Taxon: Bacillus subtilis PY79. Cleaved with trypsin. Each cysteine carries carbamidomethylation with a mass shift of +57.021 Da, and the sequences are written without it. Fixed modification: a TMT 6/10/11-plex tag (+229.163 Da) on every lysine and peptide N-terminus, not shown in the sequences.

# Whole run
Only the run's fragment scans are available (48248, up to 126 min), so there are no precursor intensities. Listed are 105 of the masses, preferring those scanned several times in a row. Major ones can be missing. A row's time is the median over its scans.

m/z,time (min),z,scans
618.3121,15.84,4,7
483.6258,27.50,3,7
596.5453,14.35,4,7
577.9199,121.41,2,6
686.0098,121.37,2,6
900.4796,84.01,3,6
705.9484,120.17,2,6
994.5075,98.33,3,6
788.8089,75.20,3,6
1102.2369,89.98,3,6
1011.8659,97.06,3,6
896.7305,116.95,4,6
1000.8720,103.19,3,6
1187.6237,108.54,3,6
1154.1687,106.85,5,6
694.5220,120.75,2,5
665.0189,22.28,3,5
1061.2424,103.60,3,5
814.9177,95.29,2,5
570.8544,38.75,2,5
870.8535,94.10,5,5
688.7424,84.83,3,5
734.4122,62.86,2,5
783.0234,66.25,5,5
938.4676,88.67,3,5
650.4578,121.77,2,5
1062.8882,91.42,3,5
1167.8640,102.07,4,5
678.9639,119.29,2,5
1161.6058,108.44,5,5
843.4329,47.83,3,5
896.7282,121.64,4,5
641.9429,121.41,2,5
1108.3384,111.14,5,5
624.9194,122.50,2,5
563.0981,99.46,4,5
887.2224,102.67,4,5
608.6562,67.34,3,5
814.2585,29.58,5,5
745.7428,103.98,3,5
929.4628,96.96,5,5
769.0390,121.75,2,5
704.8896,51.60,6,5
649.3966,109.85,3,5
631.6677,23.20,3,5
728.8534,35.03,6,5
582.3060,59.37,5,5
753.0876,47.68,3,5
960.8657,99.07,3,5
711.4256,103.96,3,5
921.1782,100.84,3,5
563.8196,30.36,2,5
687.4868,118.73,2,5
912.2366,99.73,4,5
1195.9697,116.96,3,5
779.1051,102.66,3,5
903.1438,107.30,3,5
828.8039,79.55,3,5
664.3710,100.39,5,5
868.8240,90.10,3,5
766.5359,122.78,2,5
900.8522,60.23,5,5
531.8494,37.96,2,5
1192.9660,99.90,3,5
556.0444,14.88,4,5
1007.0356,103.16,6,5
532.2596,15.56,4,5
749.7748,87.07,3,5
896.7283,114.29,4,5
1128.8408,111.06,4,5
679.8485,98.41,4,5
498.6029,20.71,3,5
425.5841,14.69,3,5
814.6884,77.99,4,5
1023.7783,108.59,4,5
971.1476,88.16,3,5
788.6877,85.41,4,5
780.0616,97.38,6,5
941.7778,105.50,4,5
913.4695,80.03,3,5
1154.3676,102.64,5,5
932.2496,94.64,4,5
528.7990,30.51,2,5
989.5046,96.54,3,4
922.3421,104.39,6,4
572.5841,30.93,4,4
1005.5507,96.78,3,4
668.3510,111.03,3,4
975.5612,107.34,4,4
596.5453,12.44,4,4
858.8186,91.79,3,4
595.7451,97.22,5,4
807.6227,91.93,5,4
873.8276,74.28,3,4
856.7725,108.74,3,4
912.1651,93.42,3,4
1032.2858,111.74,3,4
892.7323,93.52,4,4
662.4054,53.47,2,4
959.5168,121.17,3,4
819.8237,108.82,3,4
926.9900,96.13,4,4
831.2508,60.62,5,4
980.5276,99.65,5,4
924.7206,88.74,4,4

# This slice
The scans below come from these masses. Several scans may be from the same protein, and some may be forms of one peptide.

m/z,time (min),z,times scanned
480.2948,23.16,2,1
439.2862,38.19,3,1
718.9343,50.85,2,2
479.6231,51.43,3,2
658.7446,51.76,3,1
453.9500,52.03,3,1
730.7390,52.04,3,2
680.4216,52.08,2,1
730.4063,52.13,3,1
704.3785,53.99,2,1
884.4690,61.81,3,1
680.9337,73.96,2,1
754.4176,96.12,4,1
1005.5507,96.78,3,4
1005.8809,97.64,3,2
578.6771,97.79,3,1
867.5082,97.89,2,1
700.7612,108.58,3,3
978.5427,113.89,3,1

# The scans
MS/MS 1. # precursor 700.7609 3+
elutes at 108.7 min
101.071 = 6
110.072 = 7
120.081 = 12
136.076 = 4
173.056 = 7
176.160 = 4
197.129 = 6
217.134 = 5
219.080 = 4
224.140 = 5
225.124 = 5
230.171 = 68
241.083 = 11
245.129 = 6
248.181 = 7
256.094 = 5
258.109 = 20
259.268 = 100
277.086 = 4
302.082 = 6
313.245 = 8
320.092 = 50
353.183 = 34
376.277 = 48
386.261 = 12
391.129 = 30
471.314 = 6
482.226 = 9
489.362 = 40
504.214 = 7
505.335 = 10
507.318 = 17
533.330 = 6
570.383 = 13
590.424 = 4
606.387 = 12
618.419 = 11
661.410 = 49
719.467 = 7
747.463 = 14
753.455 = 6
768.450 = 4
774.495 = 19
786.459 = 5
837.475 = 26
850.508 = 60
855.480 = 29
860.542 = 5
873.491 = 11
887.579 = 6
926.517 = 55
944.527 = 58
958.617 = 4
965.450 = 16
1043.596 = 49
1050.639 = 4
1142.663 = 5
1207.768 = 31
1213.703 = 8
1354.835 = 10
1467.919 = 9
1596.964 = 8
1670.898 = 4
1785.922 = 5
Putative peptide: QIVESSAVVAILGDLK
Probability: 0.99
Matched peaks: 101.071 immonium Q, 230.171 intact tag, 376.277 y1, 471.314 b2, 489.362 y2, 570.383 b3, 661.410 y4, 768.450 b5-H2O, 774.495 y5, 786.459 b5, 855.480 b6-H2O, 873.491 b6, 887.579 y6, 926.517 b7-H2O, 944.527 b7, 958.617 y7, 1043.596 b8, 1050.639 parent(2+), 1142.663 b9, 1213.703 b10

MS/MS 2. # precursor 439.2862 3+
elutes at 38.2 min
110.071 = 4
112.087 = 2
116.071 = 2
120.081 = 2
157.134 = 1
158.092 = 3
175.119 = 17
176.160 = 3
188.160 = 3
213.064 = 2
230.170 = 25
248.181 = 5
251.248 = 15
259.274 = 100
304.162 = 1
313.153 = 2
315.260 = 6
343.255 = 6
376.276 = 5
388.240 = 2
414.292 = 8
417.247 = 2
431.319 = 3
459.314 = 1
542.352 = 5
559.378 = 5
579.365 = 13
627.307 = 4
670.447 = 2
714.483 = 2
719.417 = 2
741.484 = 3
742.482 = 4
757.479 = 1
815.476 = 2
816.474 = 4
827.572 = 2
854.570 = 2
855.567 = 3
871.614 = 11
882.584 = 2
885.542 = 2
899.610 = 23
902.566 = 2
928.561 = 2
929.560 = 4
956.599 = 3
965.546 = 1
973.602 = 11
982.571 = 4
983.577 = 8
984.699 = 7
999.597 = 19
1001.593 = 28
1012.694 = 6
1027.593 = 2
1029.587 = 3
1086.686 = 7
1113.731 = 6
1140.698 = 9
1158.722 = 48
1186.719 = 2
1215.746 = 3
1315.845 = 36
Putative peptide: LAQKLER
Probability: 0.99
Matched peaks: 112.087 immonium R-NH3, 158.092 y1-NH3, 175.119 y1, 230.170 intact tag, 304.162 y2, 315.260 a1, 343.255 b1, 414.292 b2, 417.247 y3, 542.352 b3, 757.479 y4-NH3, 871.614 a4, 882.584 b4-NH3, 885.542 y5-NH3, 899.610 b4, 902.566 y5, 973.602 y6, 984.699 a5, 1012.694 b5, 1315.845 parent

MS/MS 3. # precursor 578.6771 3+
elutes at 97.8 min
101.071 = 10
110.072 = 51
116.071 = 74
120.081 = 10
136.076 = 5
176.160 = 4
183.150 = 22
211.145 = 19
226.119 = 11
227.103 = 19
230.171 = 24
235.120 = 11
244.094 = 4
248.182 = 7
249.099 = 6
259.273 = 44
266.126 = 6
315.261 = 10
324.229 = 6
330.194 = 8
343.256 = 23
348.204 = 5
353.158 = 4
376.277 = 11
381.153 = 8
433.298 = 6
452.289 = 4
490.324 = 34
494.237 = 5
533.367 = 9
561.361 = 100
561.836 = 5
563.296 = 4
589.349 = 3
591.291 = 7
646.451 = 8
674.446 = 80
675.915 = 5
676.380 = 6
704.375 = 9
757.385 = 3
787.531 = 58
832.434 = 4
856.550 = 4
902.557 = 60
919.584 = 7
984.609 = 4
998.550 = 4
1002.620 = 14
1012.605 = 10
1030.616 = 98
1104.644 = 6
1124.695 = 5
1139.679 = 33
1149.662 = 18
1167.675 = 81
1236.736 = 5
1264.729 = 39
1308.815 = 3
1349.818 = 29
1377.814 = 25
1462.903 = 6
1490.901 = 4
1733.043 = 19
Putative peptide: IFAILN[+0.9840]QHPIIQP
Probability: 0.98
Matched peaks: 101.071 immonium Q, 110.072 immonium H, 116.071 y1, 120.081 immonium F, 183.150 internal PI-CO, 211.145 internal PI, 226.119 y2-H2O, 227.103 y2-NH3, 230.171 intact tag, 235.120 internal HP, 244.094 internal N[+0.9840]Q, 266.126 internal QH, 315.261 a1, 324.229 internal PII, 343.256 b1, 348.204 internal HPI, 381.153 internal N[+0.9840]QH, 452.289 y4-H2O, 490.324 b2, 494.237 internal LN[+0.9840]QH, 533.367 a3, 561.361 b3, 646.451 a4, 674.446 b4, 787.531 b5, 902.557 b6, 1002.620 a7, 1012.605 b7-H2O, 1030.616 b7, 1139.679 a8, 1149.662 b8-H2O, 1167.675 b8, 1236.736 a9, 1264.729 b9, 1349.818 a10, 1377.814 b10, 1462.903 a11, 1490.901 b11

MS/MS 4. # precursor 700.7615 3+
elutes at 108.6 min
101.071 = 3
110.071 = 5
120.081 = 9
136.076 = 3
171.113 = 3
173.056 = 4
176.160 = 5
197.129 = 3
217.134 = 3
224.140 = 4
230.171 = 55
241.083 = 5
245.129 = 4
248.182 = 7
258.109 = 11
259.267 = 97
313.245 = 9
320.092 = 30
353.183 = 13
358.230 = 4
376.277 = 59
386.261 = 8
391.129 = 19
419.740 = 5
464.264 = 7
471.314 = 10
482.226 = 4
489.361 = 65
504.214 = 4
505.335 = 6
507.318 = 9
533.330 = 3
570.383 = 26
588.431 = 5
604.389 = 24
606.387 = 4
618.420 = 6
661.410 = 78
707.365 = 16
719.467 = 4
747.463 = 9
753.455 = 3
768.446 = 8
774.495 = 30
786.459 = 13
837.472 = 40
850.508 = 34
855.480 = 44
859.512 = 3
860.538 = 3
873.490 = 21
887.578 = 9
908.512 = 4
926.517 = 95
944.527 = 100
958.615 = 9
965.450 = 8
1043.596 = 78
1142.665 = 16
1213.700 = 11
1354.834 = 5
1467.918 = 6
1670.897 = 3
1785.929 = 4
The same precursor as scan 1 and at about the same time. Shared peaks include scan 1's b9, b10, y1, y2, y4, y5, y6 and y7.
Putative peptide: QIVESSAVVAILGDLK
Probability: 0.99
Matched peaks: 101.071 immonium Q, 171.113 internal AV, 173.056 internal GD, 230.171 intact tag, 358.230 b1, 376.277 y1, 471.314 b2, 489.361 y2, 570.383 b3, 604.389 y3, 661.410 y4, 768.446 b5-H2O, 774.495 y5, 786.459 b5, 855.480 b6-H2O, 873.490 b6, 887.578 y6, 926.517 b7-H2O, 944.527 b7, 958.615 y7, 1043.596 b8, 1142.665 b9, 1213.700 b10

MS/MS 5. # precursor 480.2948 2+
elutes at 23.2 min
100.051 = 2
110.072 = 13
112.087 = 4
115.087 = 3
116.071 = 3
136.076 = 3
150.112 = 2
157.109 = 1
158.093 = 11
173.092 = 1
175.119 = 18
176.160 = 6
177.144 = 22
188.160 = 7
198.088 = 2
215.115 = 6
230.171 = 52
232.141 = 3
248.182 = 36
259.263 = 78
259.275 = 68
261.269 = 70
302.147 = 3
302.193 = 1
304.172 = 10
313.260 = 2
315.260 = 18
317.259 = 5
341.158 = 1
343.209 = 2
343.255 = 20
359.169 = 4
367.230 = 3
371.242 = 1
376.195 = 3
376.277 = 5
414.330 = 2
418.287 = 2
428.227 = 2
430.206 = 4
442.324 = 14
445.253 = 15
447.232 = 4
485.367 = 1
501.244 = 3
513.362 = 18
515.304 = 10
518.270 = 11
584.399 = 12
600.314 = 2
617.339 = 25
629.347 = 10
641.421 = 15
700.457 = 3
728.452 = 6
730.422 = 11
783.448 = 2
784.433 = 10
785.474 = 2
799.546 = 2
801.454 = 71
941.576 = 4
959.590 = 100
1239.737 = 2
Putative peptide: IVAAGSGR
Probability: 0.99
Matched peaks: 112.087 immonium R-NH3, 157.109 y1-H2O, 158.093 y1-NH3, 175.119 y1, 215.115 y2-NH3, 230.171 intact tag, 232.141 y2, 302.147 y3-NH3, 315.260 a1, 343.255 b1, 359.169 y4-NH3, 376.195 y4, 414.330 a2, 430.206 y5-NH3, 442.324 b2, 447.232 y5, 485.367 a3, 501.244 y6-NH3, 513.362 b3, 518.270 y6, 584.399 b4, 600.314 y7-NH3, 617.339 y7, 641.421 b5, 700.457 a6, 728.452 b6, 785.474 b7, 959.590 parent

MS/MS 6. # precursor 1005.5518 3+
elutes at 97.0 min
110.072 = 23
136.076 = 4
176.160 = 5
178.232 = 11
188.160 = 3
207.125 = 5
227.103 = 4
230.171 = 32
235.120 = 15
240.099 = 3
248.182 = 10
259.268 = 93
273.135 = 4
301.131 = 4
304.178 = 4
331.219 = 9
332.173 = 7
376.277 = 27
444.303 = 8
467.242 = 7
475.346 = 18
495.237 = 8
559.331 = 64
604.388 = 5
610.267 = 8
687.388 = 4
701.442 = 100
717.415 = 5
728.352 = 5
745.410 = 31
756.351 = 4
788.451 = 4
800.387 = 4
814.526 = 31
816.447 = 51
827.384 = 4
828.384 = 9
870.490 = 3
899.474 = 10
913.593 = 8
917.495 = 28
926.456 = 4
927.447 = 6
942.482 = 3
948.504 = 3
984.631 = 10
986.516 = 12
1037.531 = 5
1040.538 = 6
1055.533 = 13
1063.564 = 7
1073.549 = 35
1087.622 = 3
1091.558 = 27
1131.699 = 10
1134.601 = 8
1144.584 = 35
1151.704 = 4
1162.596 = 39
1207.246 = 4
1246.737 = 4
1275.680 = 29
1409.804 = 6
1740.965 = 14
Putative peptide: TLDWATSSAIPPHYNFAVLPEVK
Probability: 0.99
Matched peaks: 110.072 immonium H, 136.076 immonium Y, 207.125 internal PH-CO, 227.103 internal PE, 230.171 intact tag, 235.120 internal PH, 273.135 internal HY-CO, 301.131 internal HY, 331.219 b1, 332.173 internal PPH, 376.277 y1, 444.303 b2, 475.346 y2, 495.237 internal PPHY, 559.331 b3, 604.388 y3, 701.442 y4, 717.415 a4, 745.410 b4, 756.351 internal PPHYNF, 788.451 a5, 814.526 y5, 816.447 b5, 870.490 y13(2+), 913.593 y6, 917.495 b6, 942.482 b15(2+), 984.631 y7, 986.516 b7-H2O, 1063.564 a8, 1073.549 b8-H2O, 1091.558 b8, 1131.699 y8, 1134.601 a9, 1144.584 b9-H2O, 1162.596 b9, 1275.680 b10

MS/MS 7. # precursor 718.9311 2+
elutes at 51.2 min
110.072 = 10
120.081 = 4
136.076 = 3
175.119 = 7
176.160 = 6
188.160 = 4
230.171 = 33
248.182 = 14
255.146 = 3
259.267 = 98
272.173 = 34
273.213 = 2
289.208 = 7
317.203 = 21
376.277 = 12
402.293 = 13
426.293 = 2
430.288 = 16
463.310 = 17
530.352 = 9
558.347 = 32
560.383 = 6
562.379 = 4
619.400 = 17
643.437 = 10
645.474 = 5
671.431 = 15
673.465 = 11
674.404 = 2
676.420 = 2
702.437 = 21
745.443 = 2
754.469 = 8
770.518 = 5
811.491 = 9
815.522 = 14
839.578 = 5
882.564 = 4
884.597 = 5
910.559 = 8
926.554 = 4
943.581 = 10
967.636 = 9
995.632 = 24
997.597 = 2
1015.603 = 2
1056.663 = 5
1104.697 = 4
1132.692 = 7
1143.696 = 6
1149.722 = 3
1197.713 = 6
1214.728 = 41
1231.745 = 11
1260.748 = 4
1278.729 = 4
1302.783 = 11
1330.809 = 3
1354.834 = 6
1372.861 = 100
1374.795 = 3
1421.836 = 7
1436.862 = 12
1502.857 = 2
Putative peptide: SIQLM[+15.9949]GVSK
Probability: 0.99
Matched peaks: 230.171 intact tag, 289.208 a1, 317.203 b1, 376.277 y1, 402.293 a2, 430.288 b2, 463.310 y2, 530.352 a3, 558.347 b3, 562.379 y3, 619.400 y4, 643.437 a4, 671.431 b4, 702.437 y5-CH4SO, 754.469 b5-CH4SO, 811.491 b6-CH4SO, 815.522 y6-CH4SO, 910.559 b7-CH4SO, 943.581 y7-CH4SO, 997.597 b8-CH4SO, 1056.663 y8-CH4SO, 1436.862 parent

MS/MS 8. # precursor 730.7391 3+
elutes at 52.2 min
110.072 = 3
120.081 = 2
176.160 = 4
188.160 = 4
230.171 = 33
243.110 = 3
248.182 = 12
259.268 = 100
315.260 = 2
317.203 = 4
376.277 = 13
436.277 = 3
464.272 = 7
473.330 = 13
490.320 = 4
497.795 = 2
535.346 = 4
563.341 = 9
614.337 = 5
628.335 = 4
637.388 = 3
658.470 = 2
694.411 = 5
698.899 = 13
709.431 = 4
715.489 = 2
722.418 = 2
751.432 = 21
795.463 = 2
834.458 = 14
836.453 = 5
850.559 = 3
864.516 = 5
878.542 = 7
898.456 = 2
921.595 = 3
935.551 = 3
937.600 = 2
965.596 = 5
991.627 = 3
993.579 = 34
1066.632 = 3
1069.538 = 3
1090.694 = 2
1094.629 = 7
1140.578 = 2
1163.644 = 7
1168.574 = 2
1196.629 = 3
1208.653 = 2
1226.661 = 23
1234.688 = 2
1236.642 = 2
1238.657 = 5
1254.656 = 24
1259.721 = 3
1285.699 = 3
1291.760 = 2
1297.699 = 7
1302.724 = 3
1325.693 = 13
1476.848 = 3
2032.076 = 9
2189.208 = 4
Putative peptide: AKGYDTCAIGGFNK via the M+1 peak
Probability: 0.99
Matched peaks: 120.081 immonium F, 230.171 intact tag, 376.277 y1, 490.320 y2, 637.388 y3, 658.470 b2, 694.411 y4, 715.489 b3, 751.432 y5, 864.516 y6, 935.551 y7, 993.579 b5, 1066.632 a6, 1094.629 b6, 1196.629 y9, 1226.661 a7, 1236.642 b7-H2O, 1254.656 b7, 1297.699 a8, 1325.693 b8, 2189.208 parent

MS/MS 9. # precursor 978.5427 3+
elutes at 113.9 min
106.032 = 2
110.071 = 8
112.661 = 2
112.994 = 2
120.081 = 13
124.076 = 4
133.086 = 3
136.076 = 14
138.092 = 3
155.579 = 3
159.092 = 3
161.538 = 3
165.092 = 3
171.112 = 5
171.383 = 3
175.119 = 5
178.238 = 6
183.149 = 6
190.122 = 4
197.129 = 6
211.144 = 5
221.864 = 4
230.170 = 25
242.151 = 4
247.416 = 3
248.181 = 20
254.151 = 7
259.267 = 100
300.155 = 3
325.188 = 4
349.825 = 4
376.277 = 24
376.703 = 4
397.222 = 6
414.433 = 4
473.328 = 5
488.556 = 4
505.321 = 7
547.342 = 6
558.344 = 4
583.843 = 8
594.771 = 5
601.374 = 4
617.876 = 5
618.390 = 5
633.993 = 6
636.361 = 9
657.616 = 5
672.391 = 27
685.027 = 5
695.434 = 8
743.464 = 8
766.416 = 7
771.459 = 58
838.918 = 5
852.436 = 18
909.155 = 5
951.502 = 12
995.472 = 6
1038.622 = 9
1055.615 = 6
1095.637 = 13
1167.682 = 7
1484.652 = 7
Putative peptide: AGTVNVPGIGAFTAAAELIVSEMEK
Probability: 0.90
Matched peaks: 120.081 immonium F, 230.170 intact tag, 242.151 internal IGA, 254.151 internal VPG, 325.188 internal PGIG, 376.277 y1, 505.321 y2, 558.344 b4, 636.361 y3, 672.391 b5, 743.464 a6, 771.459 b6, 852.436 y5, 951.502 y6, 1038.622 b9, 1095.637 b10

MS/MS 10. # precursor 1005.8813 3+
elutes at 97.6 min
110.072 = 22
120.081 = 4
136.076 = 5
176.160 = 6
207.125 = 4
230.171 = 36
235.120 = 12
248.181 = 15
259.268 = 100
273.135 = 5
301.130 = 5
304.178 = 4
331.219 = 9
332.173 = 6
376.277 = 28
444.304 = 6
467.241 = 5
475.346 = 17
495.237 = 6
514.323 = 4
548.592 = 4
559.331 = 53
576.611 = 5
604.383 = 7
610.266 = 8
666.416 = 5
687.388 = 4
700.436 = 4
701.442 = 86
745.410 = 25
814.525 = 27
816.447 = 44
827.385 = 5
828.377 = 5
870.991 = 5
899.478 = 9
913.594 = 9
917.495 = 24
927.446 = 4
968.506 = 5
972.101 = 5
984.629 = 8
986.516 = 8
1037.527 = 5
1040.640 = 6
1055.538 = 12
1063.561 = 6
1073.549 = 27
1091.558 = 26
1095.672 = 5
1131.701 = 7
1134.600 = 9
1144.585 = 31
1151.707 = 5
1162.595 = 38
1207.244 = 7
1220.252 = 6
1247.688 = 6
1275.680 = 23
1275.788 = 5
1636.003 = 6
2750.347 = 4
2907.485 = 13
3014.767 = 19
Relative to scan 6, the neutral mass is about 0.99 Da heavier. The peaks in common include scan 6's y1, y2, y3, y4, y5, y6, y7 and y8.
Putative peptide: TLDWATSSAIPPHYN[+0.9840]FAVLPEVK
Probability: 0.80
Other possibilities: TLDWATSSAIPPHYNFAVLPEVK via the M+1 peak - 0.05
Matched peaks (first sequence): 110.072 immonium H, 120.081 immonium F, 136.076 immonium Y, 207.125 internal PH-CO, 230.171 intact tag, 235.120 internal PH, 273.135 internal HY-CO, 301.130 internal HY, 331.219 b1, 332.173 internal PPH, 376.277 y1, 444.304 b2, 475.346 y2, 495.237 internal PPHY, 559.331 b3, 604.383 y3, 610.266 internal PPHYN[+0.9840], 701.442 y4, 745.410 b4, 814.525 y5, 816.447 b5, 899.478 b6-H2O, 913.594 y6, 917.495 b6, 984.629 y7, 986.516 b7-H2O, 1063.561 a8, 1073.549 b8-H2O, 1091.558 b8, 1131.701 y8, 1134.600 a9, 1144.585 b9-H2O, 1162.595 b9, 1247.688 a10, 1275.680 b10

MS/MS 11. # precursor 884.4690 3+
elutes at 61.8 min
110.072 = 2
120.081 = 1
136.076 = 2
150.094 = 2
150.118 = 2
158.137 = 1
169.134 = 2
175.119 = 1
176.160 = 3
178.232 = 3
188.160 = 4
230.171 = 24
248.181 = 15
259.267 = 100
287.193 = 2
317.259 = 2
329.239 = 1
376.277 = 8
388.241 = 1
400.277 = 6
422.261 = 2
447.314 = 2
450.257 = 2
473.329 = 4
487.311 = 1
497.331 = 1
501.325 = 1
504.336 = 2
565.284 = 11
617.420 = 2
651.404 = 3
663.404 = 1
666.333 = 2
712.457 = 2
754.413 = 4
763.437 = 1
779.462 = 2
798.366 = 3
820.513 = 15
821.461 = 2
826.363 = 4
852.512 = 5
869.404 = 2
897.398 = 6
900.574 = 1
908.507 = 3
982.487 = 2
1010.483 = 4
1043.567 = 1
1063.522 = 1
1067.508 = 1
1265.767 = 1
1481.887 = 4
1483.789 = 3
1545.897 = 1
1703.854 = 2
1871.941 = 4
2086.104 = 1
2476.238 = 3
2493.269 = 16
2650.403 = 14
Putative peptide: GYDTCAIGGFNKEQFQK via the M+1 peak
Probability: 0.98
Matched peaks: 120.081 immonium F, 136.076 immonium Y, 230.171 intact tag, 287.193 b1, 376.277 y1, 422.261 a2, 450.257 b2, 487.311 y2-NH3, 504.336 y2, 565.284 b3, 651.404 y3, 666.333 b4, 779.462 y4, 798.366 a5, 826.363 b5, 869.404 a6, 897.398 b6, 908.507 y5, 982.487 a7, 1010.483 b7, 1043.567 y14(2+), 1067.508 b8, 1265.767 y6, 1871.941 b13, 2650.403 parent

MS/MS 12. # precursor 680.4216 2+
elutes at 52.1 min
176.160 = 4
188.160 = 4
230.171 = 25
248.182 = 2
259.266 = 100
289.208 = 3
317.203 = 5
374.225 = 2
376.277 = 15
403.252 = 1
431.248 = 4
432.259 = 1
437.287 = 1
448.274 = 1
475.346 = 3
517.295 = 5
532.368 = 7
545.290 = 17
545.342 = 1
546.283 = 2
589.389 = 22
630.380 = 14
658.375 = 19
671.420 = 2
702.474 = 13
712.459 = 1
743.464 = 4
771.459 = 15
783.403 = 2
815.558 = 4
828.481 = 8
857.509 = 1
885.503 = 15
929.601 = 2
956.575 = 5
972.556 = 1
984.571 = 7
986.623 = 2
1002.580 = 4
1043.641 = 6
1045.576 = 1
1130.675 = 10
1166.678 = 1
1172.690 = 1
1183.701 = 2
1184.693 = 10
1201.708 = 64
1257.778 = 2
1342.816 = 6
Putative peptide: SGGNLLGGVK
Probability: 0.99
Matched peaks: 230.171 intact tag, 289.208 a1, 317.203 b1, 374.225 b2, 376.277 y1, 403.252 a3, 431.248 b3, 475.346 y2, 517.295 a4, 532.368 y3, 545.290 b4, 589.389 y4, 630.380 a5, 658.375 b5, 671.420 parent-H2O(2+), 702.474 y5, 743.464 a6, 771.459 b6, 815.558 y6, 828.481 b7, 857.509 a8, 885.503 b8, 929.601 y7, 956.575 a9, 984.571 b9, 986.623 y8, 1043.641 y9

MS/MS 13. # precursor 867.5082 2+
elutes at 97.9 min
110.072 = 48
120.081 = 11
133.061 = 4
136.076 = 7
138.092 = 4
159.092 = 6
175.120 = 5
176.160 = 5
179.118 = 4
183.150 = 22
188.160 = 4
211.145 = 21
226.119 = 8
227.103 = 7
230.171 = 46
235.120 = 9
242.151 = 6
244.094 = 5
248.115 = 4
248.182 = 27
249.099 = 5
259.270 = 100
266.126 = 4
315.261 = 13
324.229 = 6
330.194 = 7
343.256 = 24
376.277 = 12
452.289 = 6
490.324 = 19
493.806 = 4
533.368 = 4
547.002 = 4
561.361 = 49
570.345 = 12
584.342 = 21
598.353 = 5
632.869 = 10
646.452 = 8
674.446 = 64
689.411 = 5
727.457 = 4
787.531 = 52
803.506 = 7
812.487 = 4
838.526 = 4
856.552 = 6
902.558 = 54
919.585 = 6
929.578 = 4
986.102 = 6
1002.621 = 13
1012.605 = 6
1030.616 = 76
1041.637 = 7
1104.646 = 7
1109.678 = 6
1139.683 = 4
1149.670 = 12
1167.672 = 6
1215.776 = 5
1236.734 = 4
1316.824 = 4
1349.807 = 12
Same neutral mass as scan 3, in a different charge state and at about the same time. Shared peaks include that scan's b1, b2, b3, b4, b5, b6, b7 and b8.
Putative peptide: IFAILN[+0.9840]QHPIIQP
Probability: 0.99
Matched peaks: 110.072 immonium H, 120.081 immonium F, 183.150 internal PI-CO, 211.145 internal PI, 226.119 y2-H2O, 227.103 y2-NH3, 230.171 intact tag, 235.120 internal HP, 242.151 internal IQ, 244.094 internal N[+0.9840]Q, 266.126 internal QH, 315.261 a1, 324.229 internal PII, 343.256 b1, 452.289 y4-H2O, 490.324 b2, 533.368 a3, 561.361 b3, 584.342 b8(2+), 632.869 b9(2+), 646.452 a4, 674.446 b4, 689.411 b10(2+), 787.531 b5, 902.558 b6, 1002.621 a7, 1012.605 b7-H2O, 1030.616 b7, 1139.683 a8, 1149.670 b8-H2O, 1167.672 b8

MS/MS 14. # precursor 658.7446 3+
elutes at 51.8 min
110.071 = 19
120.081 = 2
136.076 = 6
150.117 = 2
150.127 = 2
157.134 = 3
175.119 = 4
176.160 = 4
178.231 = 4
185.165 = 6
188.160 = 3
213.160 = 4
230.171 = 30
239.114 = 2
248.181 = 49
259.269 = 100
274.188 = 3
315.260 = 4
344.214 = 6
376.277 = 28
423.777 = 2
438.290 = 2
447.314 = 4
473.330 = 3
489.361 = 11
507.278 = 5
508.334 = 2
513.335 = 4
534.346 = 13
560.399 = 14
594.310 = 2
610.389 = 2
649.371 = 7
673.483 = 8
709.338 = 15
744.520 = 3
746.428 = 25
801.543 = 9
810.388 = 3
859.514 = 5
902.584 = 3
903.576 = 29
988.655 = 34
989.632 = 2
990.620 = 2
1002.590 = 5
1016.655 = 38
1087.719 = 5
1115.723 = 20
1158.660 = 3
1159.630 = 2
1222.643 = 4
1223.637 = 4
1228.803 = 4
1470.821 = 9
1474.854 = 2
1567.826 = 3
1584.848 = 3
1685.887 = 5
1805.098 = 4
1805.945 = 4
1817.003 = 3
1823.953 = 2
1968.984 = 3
Putative peptide: KTASGIVLPDSAK
Probability: 0.99
Matched peaks: 230.171 intact tag, 376.277 y1, 423.777 b4(2+), 447.314 y2, 534.346 y3, 649.371 y4, 746.428 y5, 859.514 y6, 903.576 b5, 988.655 a6, 1016.655 b6, 1115.723 b7, 1228.803 b8

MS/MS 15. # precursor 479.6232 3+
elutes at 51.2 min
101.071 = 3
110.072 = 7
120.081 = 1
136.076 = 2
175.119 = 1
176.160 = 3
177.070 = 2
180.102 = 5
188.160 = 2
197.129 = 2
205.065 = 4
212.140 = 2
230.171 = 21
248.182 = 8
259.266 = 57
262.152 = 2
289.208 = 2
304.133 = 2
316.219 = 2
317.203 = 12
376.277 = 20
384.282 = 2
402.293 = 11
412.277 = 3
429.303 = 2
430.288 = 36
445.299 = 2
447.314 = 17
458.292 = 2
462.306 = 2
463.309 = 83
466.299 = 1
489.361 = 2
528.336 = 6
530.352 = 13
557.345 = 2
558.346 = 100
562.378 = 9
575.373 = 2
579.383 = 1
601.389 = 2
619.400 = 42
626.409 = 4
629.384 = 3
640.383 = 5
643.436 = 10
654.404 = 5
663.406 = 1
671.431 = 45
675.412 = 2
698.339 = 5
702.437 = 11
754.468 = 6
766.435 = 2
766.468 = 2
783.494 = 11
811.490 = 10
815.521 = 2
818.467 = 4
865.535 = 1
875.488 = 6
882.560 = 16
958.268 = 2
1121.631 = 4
Same neutral mass as scan 7, in a different charge state and at about the same time. The peaks in common include that scan's b1, b2, b3, b4, y1, y2, y3 and y4.
Putative peptide: SIQLM[+15.9949]GVSK
Probability: 0.99
Matched peaks: 101.071 immonium Q, 177.070 internal M[+15.9949]G-CO, 205.065 internal M[+15.9949]G, 230.171 intact tag, 289.208 a1, 304.133 internal M[+15.9949]GV, 317.203 b1, 376.277 y1, 402.293 a2, 412.277 b2-H2O, 430.288 b2, 445.299 y2-H2O, 458.292 parent-CH4SO(3+), 463.309 y2, 530.352 a3, 558.346 b3, 562.378 y3, 601.389 y4-H2O, 619.400 y4, 643.436 a4, 654.404 b4-NH3, 671.431 b4, 702.437 y5-CH4SO, 754.468 b5-CH4SO, 766.435 y5, 811.490 b6-CH4SO, 815.521 y6-CH4SO, 818.467 b5, 875.488 b6

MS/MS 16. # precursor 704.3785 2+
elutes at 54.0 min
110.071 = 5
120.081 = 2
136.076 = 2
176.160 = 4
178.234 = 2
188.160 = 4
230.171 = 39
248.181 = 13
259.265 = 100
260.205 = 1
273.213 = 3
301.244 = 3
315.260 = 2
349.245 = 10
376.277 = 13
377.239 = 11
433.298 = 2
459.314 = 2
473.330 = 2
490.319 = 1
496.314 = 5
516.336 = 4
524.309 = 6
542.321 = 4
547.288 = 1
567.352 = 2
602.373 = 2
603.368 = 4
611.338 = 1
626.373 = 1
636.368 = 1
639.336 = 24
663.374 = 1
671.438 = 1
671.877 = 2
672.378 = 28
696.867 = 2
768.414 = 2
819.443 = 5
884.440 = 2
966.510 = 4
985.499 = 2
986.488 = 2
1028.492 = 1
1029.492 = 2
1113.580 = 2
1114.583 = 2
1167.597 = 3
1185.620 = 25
Putative peptide: FFEESYK
Probability: 0.40
Matched peaks: 120.081 immonium F, 136.076 immonium Y, 230.171 intact tag, 349.245 a1, 376.277 y1, 377.239 b1, 496.314 a2, 524.309 b2, 626.373 y3

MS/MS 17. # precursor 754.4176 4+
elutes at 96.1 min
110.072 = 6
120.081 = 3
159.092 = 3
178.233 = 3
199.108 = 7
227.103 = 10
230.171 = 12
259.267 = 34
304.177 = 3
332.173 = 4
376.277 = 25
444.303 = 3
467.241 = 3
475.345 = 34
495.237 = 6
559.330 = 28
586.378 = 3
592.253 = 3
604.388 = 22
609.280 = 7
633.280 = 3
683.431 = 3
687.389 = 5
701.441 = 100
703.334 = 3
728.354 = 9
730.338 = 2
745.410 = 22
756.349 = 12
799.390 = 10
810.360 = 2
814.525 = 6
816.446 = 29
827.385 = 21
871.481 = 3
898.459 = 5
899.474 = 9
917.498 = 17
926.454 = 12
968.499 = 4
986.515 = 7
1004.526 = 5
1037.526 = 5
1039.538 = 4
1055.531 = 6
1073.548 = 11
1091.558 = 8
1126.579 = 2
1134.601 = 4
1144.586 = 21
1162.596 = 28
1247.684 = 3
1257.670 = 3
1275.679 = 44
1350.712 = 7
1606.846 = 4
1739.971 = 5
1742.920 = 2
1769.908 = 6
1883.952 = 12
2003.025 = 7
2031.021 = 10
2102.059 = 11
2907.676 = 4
The same neutral mass as scan 6, in a different charge state. Shared peaks include that scan's b8, b9, b10, y1, y2, y3, y4 and y5.
Putative peptide: TLDWATSSAIPPHYNFAVLPEVK
Probability: 0.99
Matched peaks: 110.072 immonium H, 120.081 immonium F, 159.092 immonium W, 199.108 internal PE-CO, 227.103 internal PE, 230.171 intact tag, 332.173 internal PPH, 376.277 y1, 444.303 b2, 475.345 y2, 495.237 internal PPHY, 559.330 b3, 586.378 y3-H2O, 604.388 y3, 609.280 internal PPHYN, 683.431 y4-H2O, 701.441 y4, 730.338 internal PHYNFA, 745.410 b4, 756.349 internal PPHYNF, 814.525 y5, 816.446 b5, 917.498 b6, 986.515 b7-H2O, 1004.526 b7, 1073.548 b8-H2O, 1091.558 b8, 1134.601 a9, 1144.586 b9-H2O, 1162.596 b9, 1247.684 a10, 1257.670 b10-H2O, 1275.679 b10, 1606.846 b13, 1739.971 y13, 1769.908 b14, 1883.952 b15, 2003.025 a16, 2031.021 b16, 2102.059 b17

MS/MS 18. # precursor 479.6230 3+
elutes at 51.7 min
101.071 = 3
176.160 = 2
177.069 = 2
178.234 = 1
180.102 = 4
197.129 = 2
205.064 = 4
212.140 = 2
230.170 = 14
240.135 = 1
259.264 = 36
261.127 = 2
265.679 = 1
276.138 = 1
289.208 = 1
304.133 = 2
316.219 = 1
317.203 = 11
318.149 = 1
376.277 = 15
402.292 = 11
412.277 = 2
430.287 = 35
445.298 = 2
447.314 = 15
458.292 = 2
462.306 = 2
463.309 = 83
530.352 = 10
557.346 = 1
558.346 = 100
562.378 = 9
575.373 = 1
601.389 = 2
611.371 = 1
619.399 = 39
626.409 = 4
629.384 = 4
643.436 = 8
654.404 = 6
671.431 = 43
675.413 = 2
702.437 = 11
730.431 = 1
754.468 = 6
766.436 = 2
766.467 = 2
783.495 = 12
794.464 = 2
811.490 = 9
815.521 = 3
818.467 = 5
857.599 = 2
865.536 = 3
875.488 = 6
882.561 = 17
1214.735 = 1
The same neutral mass as scan 7, at another charge. Shared peaks include that scan's b1, b2, b3, b4, y1, y2, y3 and y4.
Putative peptide: SIQLM[+15.9949]GVSK
Probability: 0.99
Matched peaks: 101.071 immonium Q, 177.069 internal M[+15.9949]G-CO, 205.064 internal M[+15.9949]G, 230.170 intact tag, 261.127 internal LM[+15.9949], 289.208 a1, 304.133 internal M[+15.9949]GV, 317.203 b1, 318.149 internal LM[+15.9949]G, 376.277 y1, 402.292 a2, 412.277 b2-H2O, 430.287 b2, 445.298 y2-H2O, 458.292 parent-CH4SO(3+), 463.309 y2, 530.352 a3, 558.346 b3, 562.378 y3, 601.389 y4-H2O, 619.399 y4, 643.436 a4, 654.404 b4-NH3, 671.431 b4, 702.437 y5-CH4SO, 754.468 b5-CH4SO, 766.436 y5, 811.490 b6-CH4SO, 815.521 y6-CH4SO, 818.467 b5, 875.488 b6

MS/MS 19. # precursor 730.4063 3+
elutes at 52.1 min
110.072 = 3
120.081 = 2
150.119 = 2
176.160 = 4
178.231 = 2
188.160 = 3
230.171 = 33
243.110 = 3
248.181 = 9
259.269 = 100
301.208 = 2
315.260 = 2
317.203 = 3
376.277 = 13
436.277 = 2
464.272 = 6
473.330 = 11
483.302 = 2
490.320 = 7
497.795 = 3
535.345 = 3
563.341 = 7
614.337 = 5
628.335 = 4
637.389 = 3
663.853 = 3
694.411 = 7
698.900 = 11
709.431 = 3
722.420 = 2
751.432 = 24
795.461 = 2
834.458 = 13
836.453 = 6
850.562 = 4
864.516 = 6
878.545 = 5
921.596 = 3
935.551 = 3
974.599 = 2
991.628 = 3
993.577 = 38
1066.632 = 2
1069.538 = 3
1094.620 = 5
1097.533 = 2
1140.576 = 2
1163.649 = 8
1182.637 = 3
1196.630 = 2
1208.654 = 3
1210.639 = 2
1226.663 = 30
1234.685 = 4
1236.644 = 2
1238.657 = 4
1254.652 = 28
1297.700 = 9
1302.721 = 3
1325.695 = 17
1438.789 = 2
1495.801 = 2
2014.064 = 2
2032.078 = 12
Putative peptide: AKGYDTCAIGGFNK
Probability: 0.99
Matched peaks: 120.081 immonium F, 230.171 intact tag, 301.208 b1, 376.277 y1, 490.320 y2, 637.389 y3, 694.411 y4, 751.432 y5, 850.562 a4, 864.516 y6, 878.545 b4, 935.551 y7, 993.577 b5, 1066.632 a6, 1094.620 b6, 1196.630 y9, 1226.663 a7, 1236.644 b7-H2O, 1254.652 b7, 1297.700 a8, 1325.695 b8, 1438.789 b9, 1495.801 b10

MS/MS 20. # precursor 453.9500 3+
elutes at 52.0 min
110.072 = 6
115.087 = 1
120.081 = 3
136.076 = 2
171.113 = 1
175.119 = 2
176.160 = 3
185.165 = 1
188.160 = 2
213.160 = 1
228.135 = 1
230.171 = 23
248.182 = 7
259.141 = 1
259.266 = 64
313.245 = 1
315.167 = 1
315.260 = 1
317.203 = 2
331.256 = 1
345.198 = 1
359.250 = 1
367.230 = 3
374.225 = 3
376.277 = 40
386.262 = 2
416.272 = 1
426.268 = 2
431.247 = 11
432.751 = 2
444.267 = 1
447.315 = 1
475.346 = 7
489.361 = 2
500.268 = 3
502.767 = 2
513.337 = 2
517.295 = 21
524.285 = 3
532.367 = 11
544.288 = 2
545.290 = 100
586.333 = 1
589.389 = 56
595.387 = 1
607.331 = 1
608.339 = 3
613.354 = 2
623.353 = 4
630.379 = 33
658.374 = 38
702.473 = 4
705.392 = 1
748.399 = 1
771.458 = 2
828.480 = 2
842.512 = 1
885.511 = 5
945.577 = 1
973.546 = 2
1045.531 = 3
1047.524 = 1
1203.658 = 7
Same neutral mass as scan 12, at another charge and at about the same time. Shared peaks include scan 12's b5, b6, b7, y1, y2, y3, y4 and y5.
Putative peptide: SGGNLLGGVK
Probability: 0.99
Matched peaks: 171.113 internal LG, 228.135 internal NL, 230.171 intact tag, 317.203 b1, 359.250 y1-NH3, 374.225 b2, 376.277 y1, 431.247 b3, 475.346 y2, 517.295 a4, 532.367 y3, 545.290 b4, 589.389 y4, 630.379 a5, 658.374 b5, 702.473 y5, 771.458 b6, 828.480 b7

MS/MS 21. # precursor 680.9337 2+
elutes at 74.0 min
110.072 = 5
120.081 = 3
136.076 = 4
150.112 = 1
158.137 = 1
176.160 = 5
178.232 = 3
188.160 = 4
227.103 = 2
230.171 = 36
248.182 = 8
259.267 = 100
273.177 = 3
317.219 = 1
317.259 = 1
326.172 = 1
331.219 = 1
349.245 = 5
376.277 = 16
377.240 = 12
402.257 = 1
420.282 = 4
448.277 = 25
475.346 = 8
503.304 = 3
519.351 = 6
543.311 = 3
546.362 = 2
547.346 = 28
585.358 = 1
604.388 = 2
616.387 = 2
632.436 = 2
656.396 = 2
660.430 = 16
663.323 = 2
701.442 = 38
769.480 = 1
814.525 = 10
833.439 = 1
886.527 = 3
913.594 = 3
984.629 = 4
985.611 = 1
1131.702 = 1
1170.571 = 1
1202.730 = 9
Against scan 6, the neutral mass is about 1653.78 Da lighter. Shared peaks include scan 6's y1, y2, y3, y4, y5, y6 and y7.
Putative peptide: FAVLPEVK
Probability: 0.99
Matched peaks: 120.081 immonium F, 227.103 internal PE, 230.171 intact tag, 326.172 internal PEV, 349.245 a1, 376.277 y1, 377.240 b1, 420.282 a2, 448.277 b2, 475.346 y2, 519.351 a3, 547.346 b3, 604.388 y3, 632.436 a4, 660.430 b4, 701.442 y4, 814.525 y5, 886.527 b6, 913.594 y6, 984.629 y7

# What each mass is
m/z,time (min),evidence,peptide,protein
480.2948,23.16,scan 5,IVAAGSGR,groES
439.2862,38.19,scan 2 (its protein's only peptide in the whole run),LAQKLER,srfAD (rests on one peptide)
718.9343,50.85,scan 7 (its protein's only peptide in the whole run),SIQLM[+15.9949]GVSK,glcU (rests on one peptide)
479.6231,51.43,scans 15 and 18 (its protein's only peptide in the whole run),SIQLM[+15.9949]GVSK,glcU (rests on one peptide)
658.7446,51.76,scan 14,KTASGIVLPDSAK,groES
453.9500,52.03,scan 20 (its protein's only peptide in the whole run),SGGNLLGGVK,bglH (rests on one peptide)
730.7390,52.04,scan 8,AKGYDTCAIGGFNK via the M+1 peak,yodC
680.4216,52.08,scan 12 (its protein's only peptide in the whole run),SGGNLLGGVK,bglH (rests on one peptide)
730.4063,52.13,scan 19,AKGYDTCAIGGFNK,yodC
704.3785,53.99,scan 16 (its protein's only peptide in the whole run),FFEESYK (only a guess),"Plasmid recombination enzyme (Q45626), if the peptide is right (rests on one peptide)"
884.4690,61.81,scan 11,GYDTCAIGGFNKEQFQK via the M+1 peak,yodC
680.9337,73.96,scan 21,FAVLPEVK,qoxB
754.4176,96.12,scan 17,TLDWATSSAIPPHYNFAVLPEVK,qoxB
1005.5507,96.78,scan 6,TLDWATSSAIPPHYNFAVLPEVK,qoxB
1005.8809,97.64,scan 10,TLDWATSSAIPPHYN[+0.9840]FAVLPEVK (uncertain),qoxB
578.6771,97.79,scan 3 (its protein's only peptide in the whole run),IFAILN[+0.9840]QHPIIQP,srfAD (rests on one peptide)
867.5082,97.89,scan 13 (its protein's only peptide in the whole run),IFAILN[+0.9840]QHPIIQP,srfAD (rests on one peptide)
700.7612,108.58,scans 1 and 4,QIVESSAVVAILGDLK,yodC
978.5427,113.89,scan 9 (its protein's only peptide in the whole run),AGTVNVPGIGAFTAAAELIVSEMEK,nifS (rests on one peptide)

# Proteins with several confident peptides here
- Scans 1, 4, 8, 11 and 19: 3 peptides of Putative NAD(P)H nitroreductase YodC (yodC, P81102). These scans cover residues 70-85 and 146-164 of its 202 residues.
- Scans 2, 3 and 13: 2 peptides of Surfactin synthase thioesterase subunit (srfAD, Q08788). These scans cover residues 95-101 and 230-242 of its 242 residues.
- Scans 5 and 14: 2 peptides of Co-chaperonin GroES (groES, P28599). These scans cover residues 19-31 and 39-46 of its 94 residues.
- Scans 6, 10, 17 and 21: 2 peptides of Quinol oxidase subunit 1 (qoxB, P34956). These scans cover residues 534-556 of its 649 residues.